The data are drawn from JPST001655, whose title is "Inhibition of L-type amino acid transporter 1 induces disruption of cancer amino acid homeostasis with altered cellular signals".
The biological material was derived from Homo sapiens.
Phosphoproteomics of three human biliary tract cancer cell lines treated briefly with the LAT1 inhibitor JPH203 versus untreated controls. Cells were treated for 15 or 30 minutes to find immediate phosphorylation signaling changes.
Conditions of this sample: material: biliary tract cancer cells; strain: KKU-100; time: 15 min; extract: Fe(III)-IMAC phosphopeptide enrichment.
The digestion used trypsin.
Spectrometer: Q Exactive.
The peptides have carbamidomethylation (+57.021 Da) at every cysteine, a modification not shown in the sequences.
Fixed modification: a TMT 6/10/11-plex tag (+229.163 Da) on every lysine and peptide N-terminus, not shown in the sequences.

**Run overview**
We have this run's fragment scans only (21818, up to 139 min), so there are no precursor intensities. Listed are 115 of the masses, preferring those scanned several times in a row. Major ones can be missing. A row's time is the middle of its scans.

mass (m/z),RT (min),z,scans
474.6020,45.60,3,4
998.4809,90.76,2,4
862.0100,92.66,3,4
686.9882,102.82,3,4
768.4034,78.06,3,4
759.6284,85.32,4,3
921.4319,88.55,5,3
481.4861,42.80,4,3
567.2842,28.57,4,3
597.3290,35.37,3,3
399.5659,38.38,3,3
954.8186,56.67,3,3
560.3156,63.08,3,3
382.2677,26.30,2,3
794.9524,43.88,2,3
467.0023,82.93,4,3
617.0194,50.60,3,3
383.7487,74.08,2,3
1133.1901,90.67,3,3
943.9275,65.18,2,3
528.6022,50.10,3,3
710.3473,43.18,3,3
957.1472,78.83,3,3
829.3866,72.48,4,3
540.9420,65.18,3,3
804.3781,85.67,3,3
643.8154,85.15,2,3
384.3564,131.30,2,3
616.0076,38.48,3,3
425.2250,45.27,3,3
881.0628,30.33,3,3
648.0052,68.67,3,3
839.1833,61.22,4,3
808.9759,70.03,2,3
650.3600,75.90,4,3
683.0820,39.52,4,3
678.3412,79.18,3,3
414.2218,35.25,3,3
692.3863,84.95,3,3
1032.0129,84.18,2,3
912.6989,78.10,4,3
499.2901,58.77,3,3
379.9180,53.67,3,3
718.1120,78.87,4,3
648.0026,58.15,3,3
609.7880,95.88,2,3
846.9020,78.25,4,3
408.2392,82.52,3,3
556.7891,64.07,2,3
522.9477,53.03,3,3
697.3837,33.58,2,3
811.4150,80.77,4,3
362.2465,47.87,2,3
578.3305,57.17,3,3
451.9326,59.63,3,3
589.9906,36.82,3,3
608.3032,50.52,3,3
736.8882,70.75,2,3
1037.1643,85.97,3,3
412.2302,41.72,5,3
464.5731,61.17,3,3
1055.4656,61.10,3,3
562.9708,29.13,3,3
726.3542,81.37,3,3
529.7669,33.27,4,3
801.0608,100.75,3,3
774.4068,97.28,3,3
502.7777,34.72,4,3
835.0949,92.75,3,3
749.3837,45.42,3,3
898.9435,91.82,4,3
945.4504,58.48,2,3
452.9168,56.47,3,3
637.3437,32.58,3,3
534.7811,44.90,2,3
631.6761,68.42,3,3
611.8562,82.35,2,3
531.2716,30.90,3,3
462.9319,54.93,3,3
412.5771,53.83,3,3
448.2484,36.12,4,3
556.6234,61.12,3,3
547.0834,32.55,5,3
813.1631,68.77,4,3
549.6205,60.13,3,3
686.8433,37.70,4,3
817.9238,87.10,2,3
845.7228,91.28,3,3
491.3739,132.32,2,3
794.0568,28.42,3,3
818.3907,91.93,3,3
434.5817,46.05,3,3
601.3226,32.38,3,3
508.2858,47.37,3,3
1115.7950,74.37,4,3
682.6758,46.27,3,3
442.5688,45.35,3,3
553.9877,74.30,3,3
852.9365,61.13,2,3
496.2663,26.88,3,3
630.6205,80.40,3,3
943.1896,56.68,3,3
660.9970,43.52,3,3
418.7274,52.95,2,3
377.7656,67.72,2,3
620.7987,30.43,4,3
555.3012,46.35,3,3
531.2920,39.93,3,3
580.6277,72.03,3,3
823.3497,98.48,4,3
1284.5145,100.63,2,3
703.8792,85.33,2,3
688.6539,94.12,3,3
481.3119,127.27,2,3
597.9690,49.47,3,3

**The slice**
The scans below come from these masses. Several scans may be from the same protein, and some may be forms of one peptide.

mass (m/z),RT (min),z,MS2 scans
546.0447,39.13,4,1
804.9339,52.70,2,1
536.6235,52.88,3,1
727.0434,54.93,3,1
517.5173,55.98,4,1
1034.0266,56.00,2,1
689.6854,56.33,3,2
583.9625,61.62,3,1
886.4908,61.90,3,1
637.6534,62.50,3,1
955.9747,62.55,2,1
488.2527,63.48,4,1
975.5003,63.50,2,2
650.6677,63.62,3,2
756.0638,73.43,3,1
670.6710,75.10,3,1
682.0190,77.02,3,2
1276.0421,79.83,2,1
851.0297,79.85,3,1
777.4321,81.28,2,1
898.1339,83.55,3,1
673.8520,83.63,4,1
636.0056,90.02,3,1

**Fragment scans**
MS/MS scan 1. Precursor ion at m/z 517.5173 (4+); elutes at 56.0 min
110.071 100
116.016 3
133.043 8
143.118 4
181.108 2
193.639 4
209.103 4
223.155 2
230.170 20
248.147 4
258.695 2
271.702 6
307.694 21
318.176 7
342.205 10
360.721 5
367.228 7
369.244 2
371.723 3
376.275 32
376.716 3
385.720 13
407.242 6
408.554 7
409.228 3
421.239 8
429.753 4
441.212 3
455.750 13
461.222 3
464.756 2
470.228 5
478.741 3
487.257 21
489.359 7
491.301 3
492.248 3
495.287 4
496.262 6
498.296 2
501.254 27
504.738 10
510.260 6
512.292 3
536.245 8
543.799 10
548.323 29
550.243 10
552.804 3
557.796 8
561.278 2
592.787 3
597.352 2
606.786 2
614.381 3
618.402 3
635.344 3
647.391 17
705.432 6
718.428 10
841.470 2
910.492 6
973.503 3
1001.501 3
Peak annotations: y1 at 376.28; y2 at 491.30; y3 at 548.32; y4 at 647.39; y5 at 718.43; b1++ at 193.64; b3 at 614.38; b3++ at 307.69; b6++ at 470.23; b7++ at 550.24; b8++ at 606.79; b3-NH3 at 597.35; b4-H3PO4++ at 342.21; b5-H3PO4++ at 385.72; b6-H3PO4 at 841.47; b6-H3PO4++ at 421.24; b6-H2O++ at 461.22; b7-H3PO4 at 1001.50; b7-H3PO4++ at 501.25; b8-H3PO4++ at 557.80; int. HA-CO at 181.11; int. HA at 209.10; immonium H at 110.07; immonium C(cam) at 133.04; intact tag at 230.17
Proposed peptide: RLDS(ph)SACLHAVGDK
Confidence: 90%
Other possibilities: RLDSS(ph)ACLHAVGDK (confidence 5%)
The site of the modification is ambiguous.
From: Glutamine--fructose-6-phosphate aminotransferase [isomerizing] 2 (GFPT2, O94808)

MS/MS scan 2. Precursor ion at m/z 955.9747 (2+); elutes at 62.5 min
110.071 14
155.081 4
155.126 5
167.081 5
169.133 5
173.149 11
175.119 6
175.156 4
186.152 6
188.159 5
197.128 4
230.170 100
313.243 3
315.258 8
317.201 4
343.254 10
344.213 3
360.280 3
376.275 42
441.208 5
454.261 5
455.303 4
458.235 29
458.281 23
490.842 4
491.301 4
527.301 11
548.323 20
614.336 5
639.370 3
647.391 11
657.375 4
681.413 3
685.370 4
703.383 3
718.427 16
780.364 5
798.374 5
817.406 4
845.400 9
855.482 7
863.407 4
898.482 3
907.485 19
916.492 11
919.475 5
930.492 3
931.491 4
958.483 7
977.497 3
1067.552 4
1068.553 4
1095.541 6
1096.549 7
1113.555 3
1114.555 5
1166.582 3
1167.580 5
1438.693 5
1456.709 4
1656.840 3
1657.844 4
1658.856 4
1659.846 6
Relative to scan 1, the neutral mass is about 156.11 Da lighter. The peaks in common include scan 1's y1, y2, y3, y4 and y5. Shifted by that mass: scan 1's b3 to 458.28 (b2 here).
Peak annotations: y1 at 376.28; y2 at 491.30; y3 at 548.32; y4 at 647.39; y5 at 718.43; y6 at 855.48; b1 at 343.25; b2 at 458.28; b3-H3PO4 at 527.30; b4-H3PO4 at 614.34; b5-H3PO4 at 685.37; b6-H3PO4 at 845.40; b7-H3PO4 at 958.48; b8-H3PO4 at 1095.54; b9-H3PO4 at 1166.58; a1 at 315.26; immonium H at 110.07; intact tag at 230.17; b8-H3PO4 13C at 1096.55
Proposed peptide: LDS(ph)SACLHAVGDK
Confidence: 85%
Other possibilities: LDSS(ph)ACLHAVGDK (confidence 15%)
The site of the modification is ambiguous.
From: Glutamine--fructose-6-phosphate aminotransferase [isomerizing] 2 (GFPT2, O94808)

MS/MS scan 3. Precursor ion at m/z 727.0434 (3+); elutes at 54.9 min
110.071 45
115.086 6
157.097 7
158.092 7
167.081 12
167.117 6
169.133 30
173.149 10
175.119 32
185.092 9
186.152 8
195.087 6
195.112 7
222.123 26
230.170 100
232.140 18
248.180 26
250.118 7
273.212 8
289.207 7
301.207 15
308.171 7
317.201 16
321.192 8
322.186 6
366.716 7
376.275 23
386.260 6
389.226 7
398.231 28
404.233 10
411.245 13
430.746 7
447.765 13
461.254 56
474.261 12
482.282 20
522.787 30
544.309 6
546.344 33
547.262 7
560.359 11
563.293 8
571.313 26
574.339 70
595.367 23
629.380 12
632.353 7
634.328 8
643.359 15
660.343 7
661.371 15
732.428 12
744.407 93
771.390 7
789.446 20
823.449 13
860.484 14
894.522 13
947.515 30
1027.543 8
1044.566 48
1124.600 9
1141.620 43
Peak annotations: y1 at 175.12; y3 at 411.25; y4 at 482.28; y5 at 595.37; y6 at 732.43; y6++ at 366.72; y7 at 789.45; y8 at 860.48; y8++ at 430.75; y9 at 947.52; y9++ at 474.26; y10 at 1044.57; y10++ at 522.79; y11 at 1141.62; y11++ at 571.31; b1 at 317.20; b2 at 404.23; b3 at 461.25; b4 at 574.34; b5 at 661.37; y1-NH3 at 158.09; y10-NH3 at 1027.54; y11-NH3 at 1124.60; b5-H2O at 643.36; b6-H3PO4 at 744.41; a1 at 289.21; a4 at 546.34; int. PS-CO at 157.10; int. PS-H2O at 167.08; int. PP-CO at 167.12; int. PS at 185.09; int. GH at 195.09; int. PP at 195.11; int. GHL at 308.17; int. HLA at 322.19; int. PPSAGH at 547.26; int. PSAGHL at 563.29; immonium H at 110.07; intact tag at 230.17
Proposed peptide: SSGLST(ph)PVPPSAGHLAHVR
Confidence: 95%
Other possibilities: none
From: KN motif and ankyrin repeat domain-containing protein 2 (KANK2, Q63ZY3)

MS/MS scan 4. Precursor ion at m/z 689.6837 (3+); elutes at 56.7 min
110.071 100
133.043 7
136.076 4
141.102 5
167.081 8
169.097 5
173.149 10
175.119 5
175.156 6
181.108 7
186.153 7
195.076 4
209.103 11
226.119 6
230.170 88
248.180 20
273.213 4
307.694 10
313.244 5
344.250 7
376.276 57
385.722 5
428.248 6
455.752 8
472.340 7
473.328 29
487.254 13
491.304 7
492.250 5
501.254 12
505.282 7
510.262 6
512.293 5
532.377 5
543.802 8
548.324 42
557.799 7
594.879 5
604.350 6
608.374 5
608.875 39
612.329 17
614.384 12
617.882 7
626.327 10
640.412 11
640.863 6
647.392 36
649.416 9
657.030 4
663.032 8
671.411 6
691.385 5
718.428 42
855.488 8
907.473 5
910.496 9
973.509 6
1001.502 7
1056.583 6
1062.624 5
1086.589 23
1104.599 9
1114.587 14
The same neutral mass as scan 1, in a different charge state. A modification may sit on another residue here, which would move the fragments between the two sites. The peaks in common include that scan's b3, b3++, y1, y2, y3, y4 and y5.
Peak annotations: y1 at 376.28; y2 at 491.30; y3 at 548.32; y4 at 647.39; y5 at 718.43; y6 at 855.49; y6++ at 428.25; b3 at 614.38; b3++ at 307.69; b5-H3PO4++ at 385.72; b7-H3PO4 at 1001.50; b7-H3PO4++ at 501.25; b8-H3PO4 at 1114.59; b8-H3PO4++ at 557.80; b9-H3PO4++ at 626.33; p-H3PO4+++ at 657.03; int. HA-CO at 181.11; int. HA at 209.10; immonium H at 110.07; immonium C(cam) at 133.04; intact tag at 230.17
Proposed peptide: RLDSS(ph)ACLHAVGDK
Confidence: 50%
Other possibilities: RLDS(ph)SACLHAVGDK (confidence 45%)
The site of the modification is ambiguous.
From: Glutamine--fructose-6-phosphate aminotransferase [isomerizing] 2 (GFPT2, O94808)

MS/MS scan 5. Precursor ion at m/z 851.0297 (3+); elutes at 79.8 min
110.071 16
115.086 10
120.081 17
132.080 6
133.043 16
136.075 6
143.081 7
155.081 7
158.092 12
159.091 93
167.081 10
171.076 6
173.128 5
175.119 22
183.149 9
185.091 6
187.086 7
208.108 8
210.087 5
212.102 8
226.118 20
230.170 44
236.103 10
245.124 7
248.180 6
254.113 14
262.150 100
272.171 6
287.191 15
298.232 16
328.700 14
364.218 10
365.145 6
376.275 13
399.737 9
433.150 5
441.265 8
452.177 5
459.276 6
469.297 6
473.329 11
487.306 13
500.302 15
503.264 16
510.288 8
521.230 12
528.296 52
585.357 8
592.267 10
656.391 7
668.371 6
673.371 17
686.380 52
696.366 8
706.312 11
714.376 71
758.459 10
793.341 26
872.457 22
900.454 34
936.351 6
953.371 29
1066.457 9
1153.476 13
Peak annotations: y1 at 175.12; y2 at 262.15; y5 at 521.23; y6 at 592.27; y7 at 706.31; y8 at 793.34; y9 at 953.37; y10 at 1066.46; b1 at 287.19; b3 at 441.27; b4 at 528.30; b5 at 714.38; b6 at 900.45; y1-NH3 at 158.09; y2-NH3 at 245.12; y9-NH3 at 936.35; b4-H2O at 510.29; b5-H2O at 696.37; a4 at 500.30; a5 at 686.38; a6 at 872.46; int. PG at 155.08; int. CSNA at 433.15; immonium C(cam) at 133.04; immonium W at 159.09; intact tag at 230.17
Proposed peptide: GPGSWWTS(ph)TESLCSNASGDSR
Confidence: 45%
Other possibilities: GPGSWWT(ph)STESLCSNASGDSR (confidence 35%); GPGSWWTST(ph)ESLCSNASGDSR (confidence 20%)
The site of the modification is ambiguous.
From: KN motif and ankyrin repeat domain-containing protein 2 (KANK2, Q63ZY3)

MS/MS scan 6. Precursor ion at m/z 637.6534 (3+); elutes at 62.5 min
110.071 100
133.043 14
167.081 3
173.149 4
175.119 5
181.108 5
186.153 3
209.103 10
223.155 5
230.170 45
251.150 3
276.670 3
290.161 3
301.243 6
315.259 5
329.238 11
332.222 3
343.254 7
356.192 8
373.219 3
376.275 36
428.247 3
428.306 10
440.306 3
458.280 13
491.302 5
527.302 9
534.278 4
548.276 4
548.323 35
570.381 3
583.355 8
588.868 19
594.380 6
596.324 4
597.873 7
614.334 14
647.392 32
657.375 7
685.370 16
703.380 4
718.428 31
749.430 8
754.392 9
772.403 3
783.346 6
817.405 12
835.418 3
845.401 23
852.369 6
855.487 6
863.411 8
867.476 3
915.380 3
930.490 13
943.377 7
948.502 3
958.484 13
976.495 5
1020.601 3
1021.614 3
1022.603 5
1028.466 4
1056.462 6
The same neutral mass as scan 2, in a different charge state and at about the same time. Shared peaks include that scan's b1, b2, y1, y2, y3, y4, y5 and y6.
Peak annotations: y1 at 376.28; y2 at 491.30; y3 at 548.32; y4 at 647.39; y5 at 718.43; y6 at 855.49; y6++ at 428.25; b1 at 343.25; b2 at 458.28; b5 at 783.35; b6 at 943.38; b7 at 1056.46; b3-H3PO4 at 527.30; b4-H3PO4 at 614.33; b5-H3PO4 at 685.37; b6-H3PO4 at 845.40; b7-H3PO4 at 958.48; b8-H3PO4++ at 548.28; a1 at 315.26; a6 at 915.38; a7 at 1028.47; int. HA-CO at 181.11; int. HA at 209.10; int. LH-CO at 223.16; int. LH at 251.15; immonium H at 110.07; immonium C(cam) at 133.04; intact tag at 230.17
Proposed peptide: LDS(ph)SACLHAVGDK
Confidence: 75%
Other possibilities: LDSS(ph)ACLHAVGDK (confidence 20%)
The site of the modification is ambiguous.
From: Glutamine--fructose-6-phosphate aminotransferase [isomerizing] 2 (GFPT2, O94808)

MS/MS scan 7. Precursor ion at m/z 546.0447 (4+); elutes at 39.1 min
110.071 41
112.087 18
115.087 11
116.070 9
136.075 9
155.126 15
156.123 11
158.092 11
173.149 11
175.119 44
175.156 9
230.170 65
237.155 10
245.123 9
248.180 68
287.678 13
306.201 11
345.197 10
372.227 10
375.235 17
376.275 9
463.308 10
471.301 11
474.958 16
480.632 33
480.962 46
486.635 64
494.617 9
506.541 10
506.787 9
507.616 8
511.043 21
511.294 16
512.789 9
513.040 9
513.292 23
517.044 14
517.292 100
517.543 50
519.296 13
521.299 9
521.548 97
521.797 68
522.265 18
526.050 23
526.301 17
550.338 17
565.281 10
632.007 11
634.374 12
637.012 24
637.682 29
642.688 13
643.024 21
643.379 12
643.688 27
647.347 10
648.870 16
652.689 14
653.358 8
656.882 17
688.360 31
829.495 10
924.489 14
Peak annotations: y1 at 175.12; y3 at 375.24; y6 at 688.36; b2++ at 237.16; y1-NH3 at 158.09; y2-NH3 at 245.12; y8-NH3 at 924.49; p-H3PO4++++ at 521.55; immonium R-NH3 at 112.09; intact tag at 230.17; p-H3PO4++++ 13C at 521.80
Proposed peptide: SRES(ph)NKPRPSELSR
Confidence: 65%
Other possibilities: S(ph)RESNKPRPSELSR (confidence 25%)
The site of the modification is ambiguous.
From: Ribosome biogenesis protein SLX9 homolog (SLX9, Q9NSI2)

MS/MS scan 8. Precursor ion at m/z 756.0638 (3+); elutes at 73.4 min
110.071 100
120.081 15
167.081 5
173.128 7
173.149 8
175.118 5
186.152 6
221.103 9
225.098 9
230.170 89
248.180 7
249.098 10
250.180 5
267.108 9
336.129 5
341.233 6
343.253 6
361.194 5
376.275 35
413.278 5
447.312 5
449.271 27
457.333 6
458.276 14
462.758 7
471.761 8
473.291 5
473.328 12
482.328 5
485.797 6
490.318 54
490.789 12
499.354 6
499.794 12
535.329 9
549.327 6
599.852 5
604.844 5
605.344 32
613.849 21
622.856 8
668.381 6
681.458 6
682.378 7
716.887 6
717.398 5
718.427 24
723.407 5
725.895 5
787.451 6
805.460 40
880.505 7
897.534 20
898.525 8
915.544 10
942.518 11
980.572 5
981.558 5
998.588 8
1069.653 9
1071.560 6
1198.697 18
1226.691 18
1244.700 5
Peak annotations: y1 at 376.28; y2 at 490.32; y3 at 605.34; y4 at 718.43; y5 at 805.46; y6 at 942.52; y6++ at 471.76; y7 at 1071.56; b1 at 343.25; b2 at 499.35; b2++ at 250.18; y2-NH3 at 473.29; y5-H2O at 787.45; y6-H2O++ at 462.76; b2-NH3 at 482.33; b4-H3PO4 at 681.46; b4-H3PO4++ at 341.23; b6-H3PO4 at 897.53; b6-H3PO4++ at 449.27; b7-H3PO4 at 998.59; b7-H3PO4++ at 499.79; b8-H3PO4++ at 549.33; b9-H3PO4 at 1226.69; b9-H3PO4++ at 613.85; b10-H3PO4++ at 682.38; b11-H3PO4++ at 725.90; p-H3PO4+++ at 723.41; int. HS at 225.10; int. EH-H2O at 249.10; int. EH at 267.11; immonium H at 110.07; intact tag at 230.17
Proposed peptide: LRLS(ph)TDTVEHSLDNK
Confidence: 60%
Other possibilities: LRLSTDT(ph)VEHSLDNK (confidence 35%)
The site of the modification is ambiguous.
From: Caspase-2 (CASP2, P42575)

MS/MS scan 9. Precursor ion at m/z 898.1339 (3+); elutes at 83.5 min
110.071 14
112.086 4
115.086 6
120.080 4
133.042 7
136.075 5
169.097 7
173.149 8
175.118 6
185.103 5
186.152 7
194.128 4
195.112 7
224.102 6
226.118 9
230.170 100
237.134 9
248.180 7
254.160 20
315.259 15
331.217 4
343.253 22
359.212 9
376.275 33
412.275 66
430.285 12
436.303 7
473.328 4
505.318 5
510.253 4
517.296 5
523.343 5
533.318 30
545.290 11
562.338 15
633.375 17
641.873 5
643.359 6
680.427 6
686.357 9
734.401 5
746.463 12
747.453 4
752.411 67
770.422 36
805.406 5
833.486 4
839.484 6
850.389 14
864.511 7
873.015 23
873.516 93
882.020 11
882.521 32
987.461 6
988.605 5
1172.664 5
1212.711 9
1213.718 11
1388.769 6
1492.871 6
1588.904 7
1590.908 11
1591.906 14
Peak annotations: y1 at 376.28; y2 at 505.32; y3 at 562.34; y4 at 633.38; y5 at 746.46; y10 at 1212.71; b1 at 343.25; b2 at 510.25; b5 at 850.39; y15-H3PO4++ at 873.02; b2-H3PO4 at 412.28; b5-H3PO4 at 752.41; a1 at 315.26; int. PGA at 226.12; immonium R-NH3 at 112.09; intact tag at 230.17; y10 13C at 1213.72
Proposed peptide: LS(ph)PQDPRPLS(ph)PGALQLAGEK
Confidence: 90%
Other possibilities: none
From: Histone-lysine N-methyltransferase, H3 lysine-79 specific (DOT1L, Q8TEK3)

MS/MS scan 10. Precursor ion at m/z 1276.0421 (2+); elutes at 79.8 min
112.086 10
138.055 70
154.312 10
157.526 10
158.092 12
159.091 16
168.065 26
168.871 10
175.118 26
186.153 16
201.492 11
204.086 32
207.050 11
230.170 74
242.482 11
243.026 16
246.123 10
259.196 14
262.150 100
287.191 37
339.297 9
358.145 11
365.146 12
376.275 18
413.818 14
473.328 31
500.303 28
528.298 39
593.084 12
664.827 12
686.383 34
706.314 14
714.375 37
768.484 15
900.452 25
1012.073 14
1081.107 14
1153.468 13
Peak annotations: y1 at 175.12; y2 at 262.15; y7 at 706.31; b1 at 287.19; b4 at 528.30; b5 at 714.38; b6 at 900.45; y1-NH3 at 158.09; a1 at 259.20; a4 at 500.30; a5 at 686.38; immonium R-NH3 at 112.09; immonium W at 159.09; intact tag at 230.17
Proposed peptide: GPGSWWTS(ph)TESLCSNASGDSR
Confidence: 30%
Other possibilities: GPGSWWT(ph)STESLCSNASGDSR (confidence 25%); GPGSWWTST(ph)ESLCSNASGDSR (confidence 15%); GPGSWWTSTESLCS(ph)NASGDSR (confidence 10%)
The site of the modification is ambiguous.
From: KN motif and ankyrin repeat domain-containing protein 2 (KANK2, Q63ZY3), if the peptide is right

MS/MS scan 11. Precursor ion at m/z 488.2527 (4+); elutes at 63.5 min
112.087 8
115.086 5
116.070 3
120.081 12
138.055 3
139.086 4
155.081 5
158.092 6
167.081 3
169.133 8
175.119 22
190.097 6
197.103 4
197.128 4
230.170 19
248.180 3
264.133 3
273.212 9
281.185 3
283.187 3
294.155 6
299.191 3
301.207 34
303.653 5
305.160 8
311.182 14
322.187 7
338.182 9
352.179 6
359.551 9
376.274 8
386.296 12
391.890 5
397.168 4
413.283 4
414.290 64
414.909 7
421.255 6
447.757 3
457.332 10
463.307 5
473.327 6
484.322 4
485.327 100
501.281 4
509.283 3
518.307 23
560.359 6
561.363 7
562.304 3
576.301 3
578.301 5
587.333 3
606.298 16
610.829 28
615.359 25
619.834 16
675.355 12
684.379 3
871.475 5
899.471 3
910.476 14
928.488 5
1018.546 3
Peak annotations: y1 at 175.12; y2 at 322.19; y3 at 421.26; y4 at 518.31; y5 at 615.36; b1 at 301.21; b2 at 414.29; b3 at 485.33; y1-NH3 at 158.09; y2-NH3 at 305.16; y4-NH3 at 501.28; y6-H3PO4 at 684.38; y8-H3PO4 at 910.48; y10-H3PO4++ at 562.30; y11-H3PO4++ at 610.83; b9-NH3++ at 576.30; a1 at 273.21; a2 at 386.30; a3 at 457.33; int. PG at 155.08; int. PV-CO at 169.13; int. PV at 197.13; int. PGR at 311.18; immonium R-NH3 at 112.09; immonium F at 120.08; intact tag at 230.17
Proposed peptide: ALAM(ox)PGRPES(ph)PPVFR
Confidence: 99%
Other possibilities: none
From: KN motif and ankyrin repeat domain-containing protein 2 (KANK2, Q63ZY3)

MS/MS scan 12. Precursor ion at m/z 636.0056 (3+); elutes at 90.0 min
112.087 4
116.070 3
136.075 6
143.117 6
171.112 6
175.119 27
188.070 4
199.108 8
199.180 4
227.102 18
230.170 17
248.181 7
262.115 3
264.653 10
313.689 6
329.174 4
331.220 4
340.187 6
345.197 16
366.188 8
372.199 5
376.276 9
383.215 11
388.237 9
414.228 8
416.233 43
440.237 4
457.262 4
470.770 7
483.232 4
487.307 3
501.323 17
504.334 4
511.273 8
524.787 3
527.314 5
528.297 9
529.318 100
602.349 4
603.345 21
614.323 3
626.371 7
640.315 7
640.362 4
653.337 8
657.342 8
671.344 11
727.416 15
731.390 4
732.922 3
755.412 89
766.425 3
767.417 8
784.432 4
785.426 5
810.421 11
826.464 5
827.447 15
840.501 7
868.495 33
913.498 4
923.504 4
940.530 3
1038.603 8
Peak annotations: y1 at 175.12; y2 at 331.22; b1 at 345.20; b2 at 416.23; b3 at 529.32; b4 at 626.37; b5 at 755.41; b6 at 868.50; b8 at 1038.60; y4-H3PO4 at 457.26; y5-H3PO4 at 528.30; y5-H3PO4++ at 264.65; y6-H3PO4 at 657.34; y6-H3PO4++ at 329.17; y8-H3PO4 at 827.45; y8-H3PO4++ at 414.23; y9-H3PO4 at 940.53; y9-H3PO4++ at 470.77; y10-H3PO4++ at 527.31; y12-H3PO4++ at 640.36; a2 at 388.24; a3 at 501.32; a5 at 727.42; a6 at 840.50; p-H3PO4+++ at 603.35; int. LG-CO at 143.12; int. LG at 171.11; int. PE-CO at 199.11; int. PE at 227.10; int. LPE at 340.19; immonium R-NH3 at 112.09; intact tag at 230.17
Proposed peptide: DALPELLGLEAGS(ph)RR
Confidence: 99%
Other possibilities: none
From: Ribosome biogenesis protein SLX9 homolog (SLX9, Q9NSI2)

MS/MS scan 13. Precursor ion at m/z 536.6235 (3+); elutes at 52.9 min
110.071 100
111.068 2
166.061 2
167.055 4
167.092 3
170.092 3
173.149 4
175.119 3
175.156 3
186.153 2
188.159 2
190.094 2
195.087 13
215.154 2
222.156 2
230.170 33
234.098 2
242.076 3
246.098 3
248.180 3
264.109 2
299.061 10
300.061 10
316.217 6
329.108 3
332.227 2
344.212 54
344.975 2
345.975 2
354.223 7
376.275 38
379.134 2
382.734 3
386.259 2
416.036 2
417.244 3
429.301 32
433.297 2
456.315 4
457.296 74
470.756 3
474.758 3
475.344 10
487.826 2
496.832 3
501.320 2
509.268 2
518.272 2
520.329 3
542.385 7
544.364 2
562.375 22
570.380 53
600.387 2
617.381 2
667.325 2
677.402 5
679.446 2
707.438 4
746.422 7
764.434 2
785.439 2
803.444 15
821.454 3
Peak annotations: y1 at 376.28; y2 at 475.34; y3 at 562.38; y4 at 677.40; b1 at 344.21; b2 at 457.30; b3 at 570.38; b4 at 707.44; b4++ at 354.22; b5++ at 382.73; y3-H2O at 544.36; y5-H3PO4 at 746.42; y6-H3PO4 at 803.44; y7-H3PO4++ at 470.76; b6-H3PO4++ at 417.24; b7-H3PO4++ at 474.76; b8-H3PO4++ at 518.27; a1 at 316.22; a2 at 429.30; a3 at 542.39; a4 at 679.45; int. HG-CO at 167.09; int. HG at 195.09; immonium H at 110.07; intact tag at 230.17
Proposed peptide: NIIHGS(ph)DSVK
Confidence: 99%
Other possibilities: none
From: Putative nucleoside diphosphate kinase (NME2P1, O60361) (or a close relative)

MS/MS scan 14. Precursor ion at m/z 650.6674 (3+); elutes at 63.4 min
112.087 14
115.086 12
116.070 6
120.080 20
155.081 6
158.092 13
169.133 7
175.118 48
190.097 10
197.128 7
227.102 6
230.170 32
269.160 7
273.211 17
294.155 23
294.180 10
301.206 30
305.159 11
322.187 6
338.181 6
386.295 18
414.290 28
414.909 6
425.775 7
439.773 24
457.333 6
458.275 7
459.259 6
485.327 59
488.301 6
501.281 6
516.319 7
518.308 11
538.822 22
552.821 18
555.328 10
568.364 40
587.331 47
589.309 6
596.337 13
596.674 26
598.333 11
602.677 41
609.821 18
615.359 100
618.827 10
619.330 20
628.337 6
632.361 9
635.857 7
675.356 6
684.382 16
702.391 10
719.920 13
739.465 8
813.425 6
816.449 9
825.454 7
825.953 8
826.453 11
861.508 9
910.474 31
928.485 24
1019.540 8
The same neutral mass as scan 11, in a different charge state and at about the same time. Shared peaks include scan 11's b1, b2, b3, y1, y2, y4 and y5.
Peak annotations: y1 at 175.12; y2 at 322.19; y4 at 518.31; y5 at 615.36; b1 at 301.21; b2 at 414.29; b3 at 485.33; b4 at 632.36; y1-NH3 at 158.09; y2-NH3 at 305.16; y4-NH3 at 501.28; y5-NH3 at 598.33; y6-H3PO4 at 684.38; y7-H3PO4 at 813.43; y8-H3PO4 at 910.47; b4-CH4SO at 568.36; b10-H3PO4++ at 619.33; a1 at 273.21; a2 at 386.30; a3 at 457.33; int. PG at 155.08; int. PV-CO at 169.13; int. PV at 197.13; int. PE at 227.10; int. PPV at 294.18; immonium R-NH3 at 112.09; immonium F at 120.08; intact tag at 230.17
Proposed peptide: ALAM(ox)PGRPES(ph)PPVFR
Confidence: 99%
Other possibilities: none
From: KN motif and ankyrin repeat domain-containing protein 2 (KANK2, Q63ZY3)

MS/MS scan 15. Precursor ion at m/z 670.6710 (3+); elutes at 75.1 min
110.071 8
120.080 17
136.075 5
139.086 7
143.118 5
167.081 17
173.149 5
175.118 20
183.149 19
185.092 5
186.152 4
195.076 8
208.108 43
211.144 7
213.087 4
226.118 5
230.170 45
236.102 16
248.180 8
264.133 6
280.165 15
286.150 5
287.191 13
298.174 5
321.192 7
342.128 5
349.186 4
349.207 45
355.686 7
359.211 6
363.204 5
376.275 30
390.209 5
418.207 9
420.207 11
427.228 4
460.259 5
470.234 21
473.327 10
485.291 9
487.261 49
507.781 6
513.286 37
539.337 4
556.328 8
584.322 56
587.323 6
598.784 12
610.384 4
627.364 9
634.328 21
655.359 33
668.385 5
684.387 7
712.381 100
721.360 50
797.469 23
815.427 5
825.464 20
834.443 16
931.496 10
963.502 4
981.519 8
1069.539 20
Peak annotations: y1 at 175.12; y3 at 390.21; y4 at 487.26; y5 at 634.33; y6 at 721.36; y7 at 834.44; y8 at 931.50; b1 at 287.19; b3 at 513.29; b4 at 584.32; b5 at 655.36; b6 at 712.38; b7 at 825.46; y2-NH3 at 286.15; y4-NH3 at 470.23; b9-H3PO4 at 981.52; a3 at 485.29; a4 at 556.33; a5 at 627.36; a6 at 684.39; a7 at 797.47; int. PS-H2O at 167.08; int. PL-CO at 183.15; int. PS at 185.09; int. PL at 211.14; int. PLS-H2O at 280.17; int. PLS at 298.17; immonium F at 120.08; intact tag at 230.17
Proposed peptide: GPEAAGLSS(ph)PLSFPSQR
Confidence: 75%
Other possibilities: GPEAAGLS(ph)SPLSFPSQR (confidence 20%)
The site of the modification is ambiguous.
From: Histone-lysine N-methyltransferase, H3 lysine-79 specific (DOT1L, Q8TEK3)

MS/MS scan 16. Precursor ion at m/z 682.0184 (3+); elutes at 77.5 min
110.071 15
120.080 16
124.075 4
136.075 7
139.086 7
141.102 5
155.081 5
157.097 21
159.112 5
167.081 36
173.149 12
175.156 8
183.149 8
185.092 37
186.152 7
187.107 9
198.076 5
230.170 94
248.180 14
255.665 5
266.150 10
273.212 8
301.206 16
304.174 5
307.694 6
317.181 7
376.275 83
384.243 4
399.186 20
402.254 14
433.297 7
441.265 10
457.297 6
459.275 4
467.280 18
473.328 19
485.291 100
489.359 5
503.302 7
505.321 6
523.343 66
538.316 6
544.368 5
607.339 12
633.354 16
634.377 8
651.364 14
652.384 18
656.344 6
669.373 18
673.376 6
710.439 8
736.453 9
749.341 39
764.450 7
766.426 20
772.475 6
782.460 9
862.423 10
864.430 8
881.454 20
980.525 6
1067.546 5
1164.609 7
Peak annotations: y1 at 376.28; y2 at 523.34; y3 at 652.38; y4 at 766.43; y5 at 881.45; y6 at 980.53; y7 at 1067.55; y8 at 1164.61; b1 at 301.21; b2 at 402.25; y3-H2O at 634.38; y5-NH3 at 864.43; b2-H2O at 384.24; b3-H3PO4 at 485.29; b5-H3PO4 at 669.37; b5-H2O at 749.34; b6-H3PO4 at 782.46; b6-H2O at 862.42; a1 at 273.21; int. PS-CO at 157.10; int. SV-CO at 159.11; int. PS-H2O at 167.08; int. PS at 185.09; int. SV at 187.11; int. PSVD at 399.19; immonium F at 120.08; intact tag at 230.17
Proposed peptide: ATT(ph)PSLPSVDNEFK
Confidence: 90%
Other possibilities: ATTPS(ph)LPSVDNEFK (confidence 10%)
The site of the modification is ambiguous.
From: Actin remodeling regulator NHS (NHS, Q6T4R5)

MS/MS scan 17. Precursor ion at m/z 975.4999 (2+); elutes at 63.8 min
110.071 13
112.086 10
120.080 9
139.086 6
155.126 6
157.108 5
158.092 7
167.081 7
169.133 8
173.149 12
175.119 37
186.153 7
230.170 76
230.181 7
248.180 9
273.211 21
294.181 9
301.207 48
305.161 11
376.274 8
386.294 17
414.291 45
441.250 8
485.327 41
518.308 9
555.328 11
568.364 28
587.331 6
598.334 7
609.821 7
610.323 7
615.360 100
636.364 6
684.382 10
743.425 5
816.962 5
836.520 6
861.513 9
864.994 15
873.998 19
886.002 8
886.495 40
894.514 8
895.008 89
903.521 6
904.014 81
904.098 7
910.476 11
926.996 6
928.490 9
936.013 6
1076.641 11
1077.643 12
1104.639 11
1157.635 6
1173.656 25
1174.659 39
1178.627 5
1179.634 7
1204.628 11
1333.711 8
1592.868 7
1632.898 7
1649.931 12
The same neutral mass as scan 11, in a different charge state and at about the same time. Shared peaks include scan 11's b1, b2, b3, y1, y4 and y5.
Peak annotations: y1 at 175.12; y4 at 518.31; y5 at 615.36; b1 at 301.21; b2 at 414.29; b3 at 485.33; y1-H2O at 157.11; y1-NH3 at 158.09; y2-NH3 at 305.16; y5-NH3 at 598.33; y6-H3PO4 at 684.38; y8-H3PO4 at 910.48; b4-CH4SO at 568.36; b9-CH4SO at 1104.64; a1 at 273.21; a2 at 386.29; int. PPV at 294.18; int. PPVF at 441.25; immonium R-NH3 at 112.09; immonium F at 120.08; intact tag at 230.17
Proposed peptide: ALAM(ox)PGRPES(ph)PPVFR
Confidence: 99%
Other possibilities: none
From: KN motif and ankyrin repeat domain-containing protein 2 (KANK2, Q63ZY3)

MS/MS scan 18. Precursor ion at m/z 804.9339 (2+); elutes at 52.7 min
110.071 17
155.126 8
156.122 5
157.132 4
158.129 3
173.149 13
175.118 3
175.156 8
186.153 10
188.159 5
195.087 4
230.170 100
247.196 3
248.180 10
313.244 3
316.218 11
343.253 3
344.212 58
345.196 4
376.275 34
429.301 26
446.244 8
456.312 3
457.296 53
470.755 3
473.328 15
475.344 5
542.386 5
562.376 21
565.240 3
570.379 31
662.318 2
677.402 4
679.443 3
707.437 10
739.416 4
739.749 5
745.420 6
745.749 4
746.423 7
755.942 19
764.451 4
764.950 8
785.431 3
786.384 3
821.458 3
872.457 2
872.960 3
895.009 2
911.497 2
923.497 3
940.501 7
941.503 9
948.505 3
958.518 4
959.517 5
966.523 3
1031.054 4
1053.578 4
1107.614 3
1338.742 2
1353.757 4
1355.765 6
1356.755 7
Peak annotations: y1 at 376.28; y2 at 475.34; y3 at 562.38; y4 at 677.40; b1 at 344.21; b2 at 457.30; b3 at 570.38; b4 at 707.44; y5-H3PO4 at 746.42; y7-H3PO4 at 940.50; y7-H3PO4++ at 470.76; y8-H3PO4 at 1053.58; b7-H3PO4 at 948.51; a1 at 316.22; a2 at 429.30; a3 at 542.39; a4 at 679.44; int. HG at 195.09; immonium H at 110.07; intact tag at 230.17; y7-H3PO4 13C at 941.50
Proposed peptide: NIIHGS(ph)DSVK as its M+1 isotope
Confidence: 99%
Other possibilities: none
From: Putative nucleoside diphosphate kinase (NME2P1, O60361) (or a close relative)

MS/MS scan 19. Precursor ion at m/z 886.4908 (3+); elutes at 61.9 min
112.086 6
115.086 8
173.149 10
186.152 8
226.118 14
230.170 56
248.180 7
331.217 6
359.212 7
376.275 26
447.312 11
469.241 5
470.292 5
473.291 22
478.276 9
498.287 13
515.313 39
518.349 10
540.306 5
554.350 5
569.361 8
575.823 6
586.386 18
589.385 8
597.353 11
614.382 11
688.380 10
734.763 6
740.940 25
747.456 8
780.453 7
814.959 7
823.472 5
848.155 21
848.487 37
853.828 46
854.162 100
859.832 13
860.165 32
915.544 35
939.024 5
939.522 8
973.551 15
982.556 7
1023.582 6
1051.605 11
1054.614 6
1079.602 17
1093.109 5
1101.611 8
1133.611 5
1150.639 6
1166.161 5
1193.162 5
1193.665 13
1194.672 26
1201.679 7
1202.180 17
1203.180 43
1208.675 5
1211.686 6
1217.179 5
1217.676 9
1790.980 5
Peak annotations: y1 at 376.28; y2 at 447.31; y3 at 518.35; y4 at 589.39; y6 at 747.46; y8 at 915.54; y13++ at 740.94; b1 at 359.21; b2 at 515.31; b3 at 614.38; y9-NH3 at 1054.61; y18-H3PO4++ at 973.55; b2-NH3 at 498.29; b3-NH3 at 597.35; b5-H3PO4 at 780.45; b8-H3PO4 at 1079.60; b8-H3PO4++ at 540.31; b9-H3PO4 at 1150.64; b9-H3PO4++ at 575.82; b11-H3PO4++ at 688.38; a1 at 331.22; a3 at 586.39; p-H3PO4+++ at 853.83; int. PAG at 226.12; int. PAGTAA at 469.24; immonium R-NH3 at 112.09; intact tag at 230.17; p-H3PO4+++ 13C at 854.16
Proposed peptide: ERVPS(ph)VAEAPQLRPAGTAAAK
Confidence: 99%
Other possibilities: none
From: KN motif and ankyrin repeat domain-containing protein 2 (KANK2, Q63ZY3)

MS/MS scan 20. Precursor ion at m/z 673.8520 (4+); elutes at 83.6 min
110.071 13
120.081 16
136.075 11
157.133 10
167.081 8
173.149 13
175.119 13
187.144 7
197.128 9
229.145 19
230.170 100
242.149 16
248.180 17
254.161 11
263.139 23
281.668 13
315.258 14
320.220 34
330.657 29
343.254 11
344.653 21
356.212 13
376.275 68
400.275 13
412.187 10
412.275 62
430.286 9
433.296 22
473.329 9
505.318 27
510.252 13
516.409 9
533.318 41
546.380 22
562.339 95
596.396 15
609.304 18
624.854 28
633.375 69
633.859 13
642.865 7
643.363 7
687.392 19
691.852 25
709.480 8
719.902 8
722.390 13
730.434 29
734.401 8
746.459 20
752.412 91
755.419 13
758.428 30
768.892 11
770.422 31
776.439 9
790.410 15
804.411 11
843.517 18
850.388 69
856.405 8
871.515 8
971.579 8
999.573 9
The same neutral mass as scan 9, in a different charge state and at about the same time. Shared peaks include scan 9's b1, b2, b5, y1, y2, y3, y4 and y5.
Peak annotations: y1 at 376.28; y2 at 505.32; y3 at 562.34; y4 at 633.38; y5 at 746.46; b1 at 343.25; b2 at 510.25; b5 at 850.39; b2-H3PO4 at 412.28; b5-H3PO4 at 752.41; b10-H3PO4++ at 691.85; b12-H3PO4++ at 768.89; b13-H3PO4++ at 804.41; a1 at 315.26; int. LQ at 242.15; int. PR at 254.16; intact tag at 230.17
Proposed peptide: LS(ph)PQDPRPLS(ph)PGALQLAGEK
Confidence: 99%
Other possibilities: none
From: Histone-lysine N-methyltransferase, H3 lysine-79 specific (DOT1L, Q8TEK3)

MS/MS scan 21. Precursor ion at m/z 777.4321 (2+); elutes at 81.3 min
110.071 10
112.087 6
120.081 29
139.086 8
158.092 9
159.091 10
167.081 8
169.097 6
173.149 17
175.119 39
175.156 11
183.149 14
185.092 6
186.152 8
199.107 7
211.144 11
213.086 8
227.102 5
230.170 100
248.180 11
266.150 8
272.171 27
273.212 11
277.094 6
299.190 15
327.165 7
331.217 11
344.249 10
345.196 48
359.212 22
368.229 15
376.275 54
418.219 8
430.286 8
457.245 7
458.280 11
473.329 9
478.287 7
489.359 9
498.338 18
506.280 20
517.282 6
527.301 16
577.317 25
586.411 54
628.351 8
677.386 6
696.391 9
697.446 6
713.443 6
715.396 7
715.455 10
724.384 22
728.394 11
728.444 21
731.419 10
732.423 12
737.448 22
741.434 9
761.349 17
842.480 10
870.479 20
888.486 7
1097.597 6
Peak annotations: y1 at 376.28; y2 at 489.36; y3 at 586.41; y4 at 715.46; b1 at 345.20; b2 at 458.28; y4-H2O at 697.45; b3-H3PO4 at 527.30; b4-H3PO4 at 628.35; b5-H3PO4 at 741.43; b6-H3PO4 at 870.48; a2 at 430.29; p-H3PO4++ at 728.44; intact tag at 230.17
Proposed peptide: DLS(ph)TIEPLK
Confidence: 85%
Other possibilities: DLST(ph)IEPLK (confidence 5%)
The site of the modification is ambiguous.
From: Acidic leucine-rich nuclear phosphoprotein 32 family member A (ANP32A, P39687) (or a close relative)

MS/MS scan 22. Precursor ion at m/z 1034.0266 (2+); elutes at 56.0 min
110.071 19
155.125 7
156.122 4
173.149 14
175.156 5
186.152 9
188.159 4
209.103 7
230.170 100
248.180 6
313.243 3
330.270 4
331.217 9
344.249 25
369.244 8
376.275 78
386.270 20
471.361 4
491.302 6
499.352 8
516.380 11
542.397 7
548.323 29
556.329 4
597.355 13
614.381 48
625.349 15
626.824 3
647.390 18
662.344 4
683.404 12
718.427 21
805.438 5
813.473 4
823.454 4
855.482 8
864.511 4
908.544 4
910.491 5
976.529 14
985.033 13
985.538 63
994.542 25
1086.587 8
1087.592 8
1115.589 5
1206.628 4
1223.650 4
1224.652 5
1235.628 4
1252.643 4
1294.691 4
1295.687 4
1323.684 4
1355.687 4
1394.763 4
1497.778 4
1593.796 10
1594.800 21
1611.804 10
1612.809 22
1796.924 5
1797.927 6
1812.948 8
The same neutral mass as scan 1, in a different charge state and at about the same time. A modification may sit on another residue here, which would move the fragments between the two sites. The peaks in common include scan 1's b3, y1, y2, y3, y4 and y5.
Peak annotations: y1 at 376.28; y2 at 491.30; y3 at 548.32; y4 at 647.39; y5 at 718.43; y6 at 855.48; b1 at 386.27; b2 at 499.35; b3 at 614.38; y11-H3PO4 at 1355.69; b3-NH3 at 597.36; b4-H2O at 683.40; b13-H3PO4 at 1593.80; a2 at 471.36; p-H3PO4++ at 985.03; immonium H at 110.07; intact tag at 230.17
Proposed peptide: RLDSS(ph)ACLHAVGDK
Confidence: 55%
Other possibilities: RLDS(ph)SACLHAVGDK (confidence 45%)
The site of the modification is ambiguous.
From: Glutamine--fructose-6-phosphate aminotransferase [isomerizing] 2 (GFPT2, O94808)

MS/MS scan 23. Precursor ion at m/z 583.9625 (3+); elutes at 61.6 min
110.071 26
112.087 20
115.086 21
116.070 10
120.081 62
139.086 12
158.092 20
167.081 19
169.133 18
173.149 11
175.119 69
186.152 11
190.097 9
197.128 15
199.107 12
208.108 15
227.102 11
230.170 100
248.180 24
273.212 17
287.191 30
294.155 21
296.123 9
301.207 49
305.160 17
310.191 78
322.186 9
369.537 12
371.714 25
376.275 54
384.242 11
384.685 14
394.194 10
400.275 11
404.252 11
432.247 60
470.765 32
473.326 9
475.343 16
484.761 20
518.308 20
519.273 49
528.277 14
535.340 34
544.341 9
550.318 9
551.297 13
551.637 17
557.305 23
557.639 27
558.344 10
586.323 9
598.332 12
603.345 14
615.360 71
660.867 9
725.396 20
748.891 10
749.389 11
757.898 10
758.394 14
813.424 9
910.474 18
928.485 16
Against scan 14, this peptide measures about 200.11 Da lighter. The peaks in common include that scan's b1, y1, y2, y4 and y5. Shifted by that mass: that scan's b4 to 432.25 (b2 here).
Peak annotations: y1 at 175.12; y2 at 322.19; y4 at 518.31; y5 at 615.36; b1 at 301.21; b2 at 432.25; b4 at 586.32; b5++ at 371.71; b7++ at 484.76; y1-NH3 at 158.09; y2-NH3 at 305.16; y5-NH3 at 598.33; y7-H3PO4 at 813.42; y8-H3PO4 at 910.47; b5-NH3 at 725.40; b8-H3PO4++ at 519.27; a1 at 273.21; a2 at 404.25; p-H3PO4+++ at 551.30; immonium R-NH3 at 112.09; immonium F at 120.08; intact tag at 230.17; p-H3PO4+++ 13C at 551.64
Proposed peptide: AMPGRPES(ph)PPVFR
Confidence: 99%
Other possibilities: none
From: KN motif and ankyrin repeat domain-containing protein 2 (KANK2, Q63ZY3)

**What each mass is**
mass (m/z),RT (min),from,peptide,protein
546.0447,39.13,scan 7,SRES(ph)NKPRPSELSR (site uncertain),SLX9
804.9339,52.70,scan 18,NIIHGS(ph)DSVK as its M+1 isotope,NME2P1 (or a close relative)
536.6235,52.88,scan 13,NIIHGS(ph)DSVK,NME2P1 (or a close relative)
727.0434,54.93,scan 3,SSGLST(ph)PVPPSAGHLAHVR,KANK2
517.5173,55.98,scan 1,RLDS(ph)SACLHAVGDK (site uncertain),GFPT2
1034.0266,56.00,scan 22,RLDSS(ph)ACLHAVGDK (site uncertain),GFPT2
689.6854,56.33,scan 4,RLDSS(ph)ACLHAVGDK (site uncertain),GFPT2
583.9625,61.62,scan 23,AMPGRPES(ph)PPVFR,KANK2
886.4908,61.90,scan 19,ERVPS(ph)VAEAPQLRPAGTAAAK,KANK2
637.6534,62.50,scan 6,LDS(ph)SACLHAVGDK (site uncertain),GFPT2
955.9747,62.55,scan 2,LDS(ph)SACLHAVGDK (site uncertain),GFPT2
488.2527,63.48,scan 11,ALAM(ox)PGRPES(ph)PPVFR,KANK2
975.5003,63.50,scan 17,ALAM(ox)PGRPES(ph)PPVFR,KANK2
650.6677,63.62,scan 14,ALAM(ox)PGRPES(ph)PPVFR,KANK2
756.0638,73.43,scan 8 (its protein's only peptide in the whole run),LRLS(ph)TDTVEHSLDNK (site uncertain),CASP2 (rests on one peptide)
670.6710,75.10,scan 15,GPEAAGLSS(ph)PLSFPSQR (site uncertain),DOT1L
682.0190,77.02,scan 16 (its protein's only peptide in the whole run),ATT(ph)PSLPSVDNEFK (site uncertain),NHS (rests on one peptide)
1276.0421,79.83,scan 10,GPGSWWTS(ph)TESLCSNASGDSR (only a guess),"KANK2, if the peptide is right"
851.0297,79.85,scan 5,GPGSWWTS(ph)TESLCSNASGDSR (site uncertain),KANK2
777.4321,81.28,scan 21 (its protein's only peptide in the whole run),DLS(ph)TIEPLK (site uncertain),ANP32A (or a close relative) (rests on one peptide)
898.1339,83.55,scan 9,LS(ph)PQDPRPLS(ph)PGALQLAGEK,DOT1L
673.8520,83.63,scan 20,LS(ph)PQDPRPLS(ph)PGALQLAGEK,DOT1L
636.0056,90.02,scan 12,DALPELLGLEAGS(ph)RR,SLX9

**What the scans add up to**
- Scans 1, 2, 4, 6 and 22: 2 peptides of Glutamine--fructose-6-phosphate aminotransferase [isomerizing] 2 (GFPT2, O94808). These scans cover residues 241-254 of its 682 residues.
- Scans 3, 5, 11, 14, 17, 19 and 23: 5 peptides of KN motif and ankyrin repeat domain-containing protein 2 (KANK2, Q63ZY3). These scans cover residues 76-96, 171-189, 366-380 and 536-556 of its 851 residues. Scan 10 may belong here too.
- Scans 7 and 12: 2 peptides of Ribosome biogenesis protein SLX9 homolog (SLX9, Q9NSI2). These scans cover residues 149-163 and 167-180 of its 230 residues.
- Scans 9, 15 and 20: 2 peptides of Histone-lysine N-methyltransferase, H3 lysine-79 specific (DOT1L, Q8TEK3). These scans cover residues 825-844 and 1341-1357 of its 1537 residues.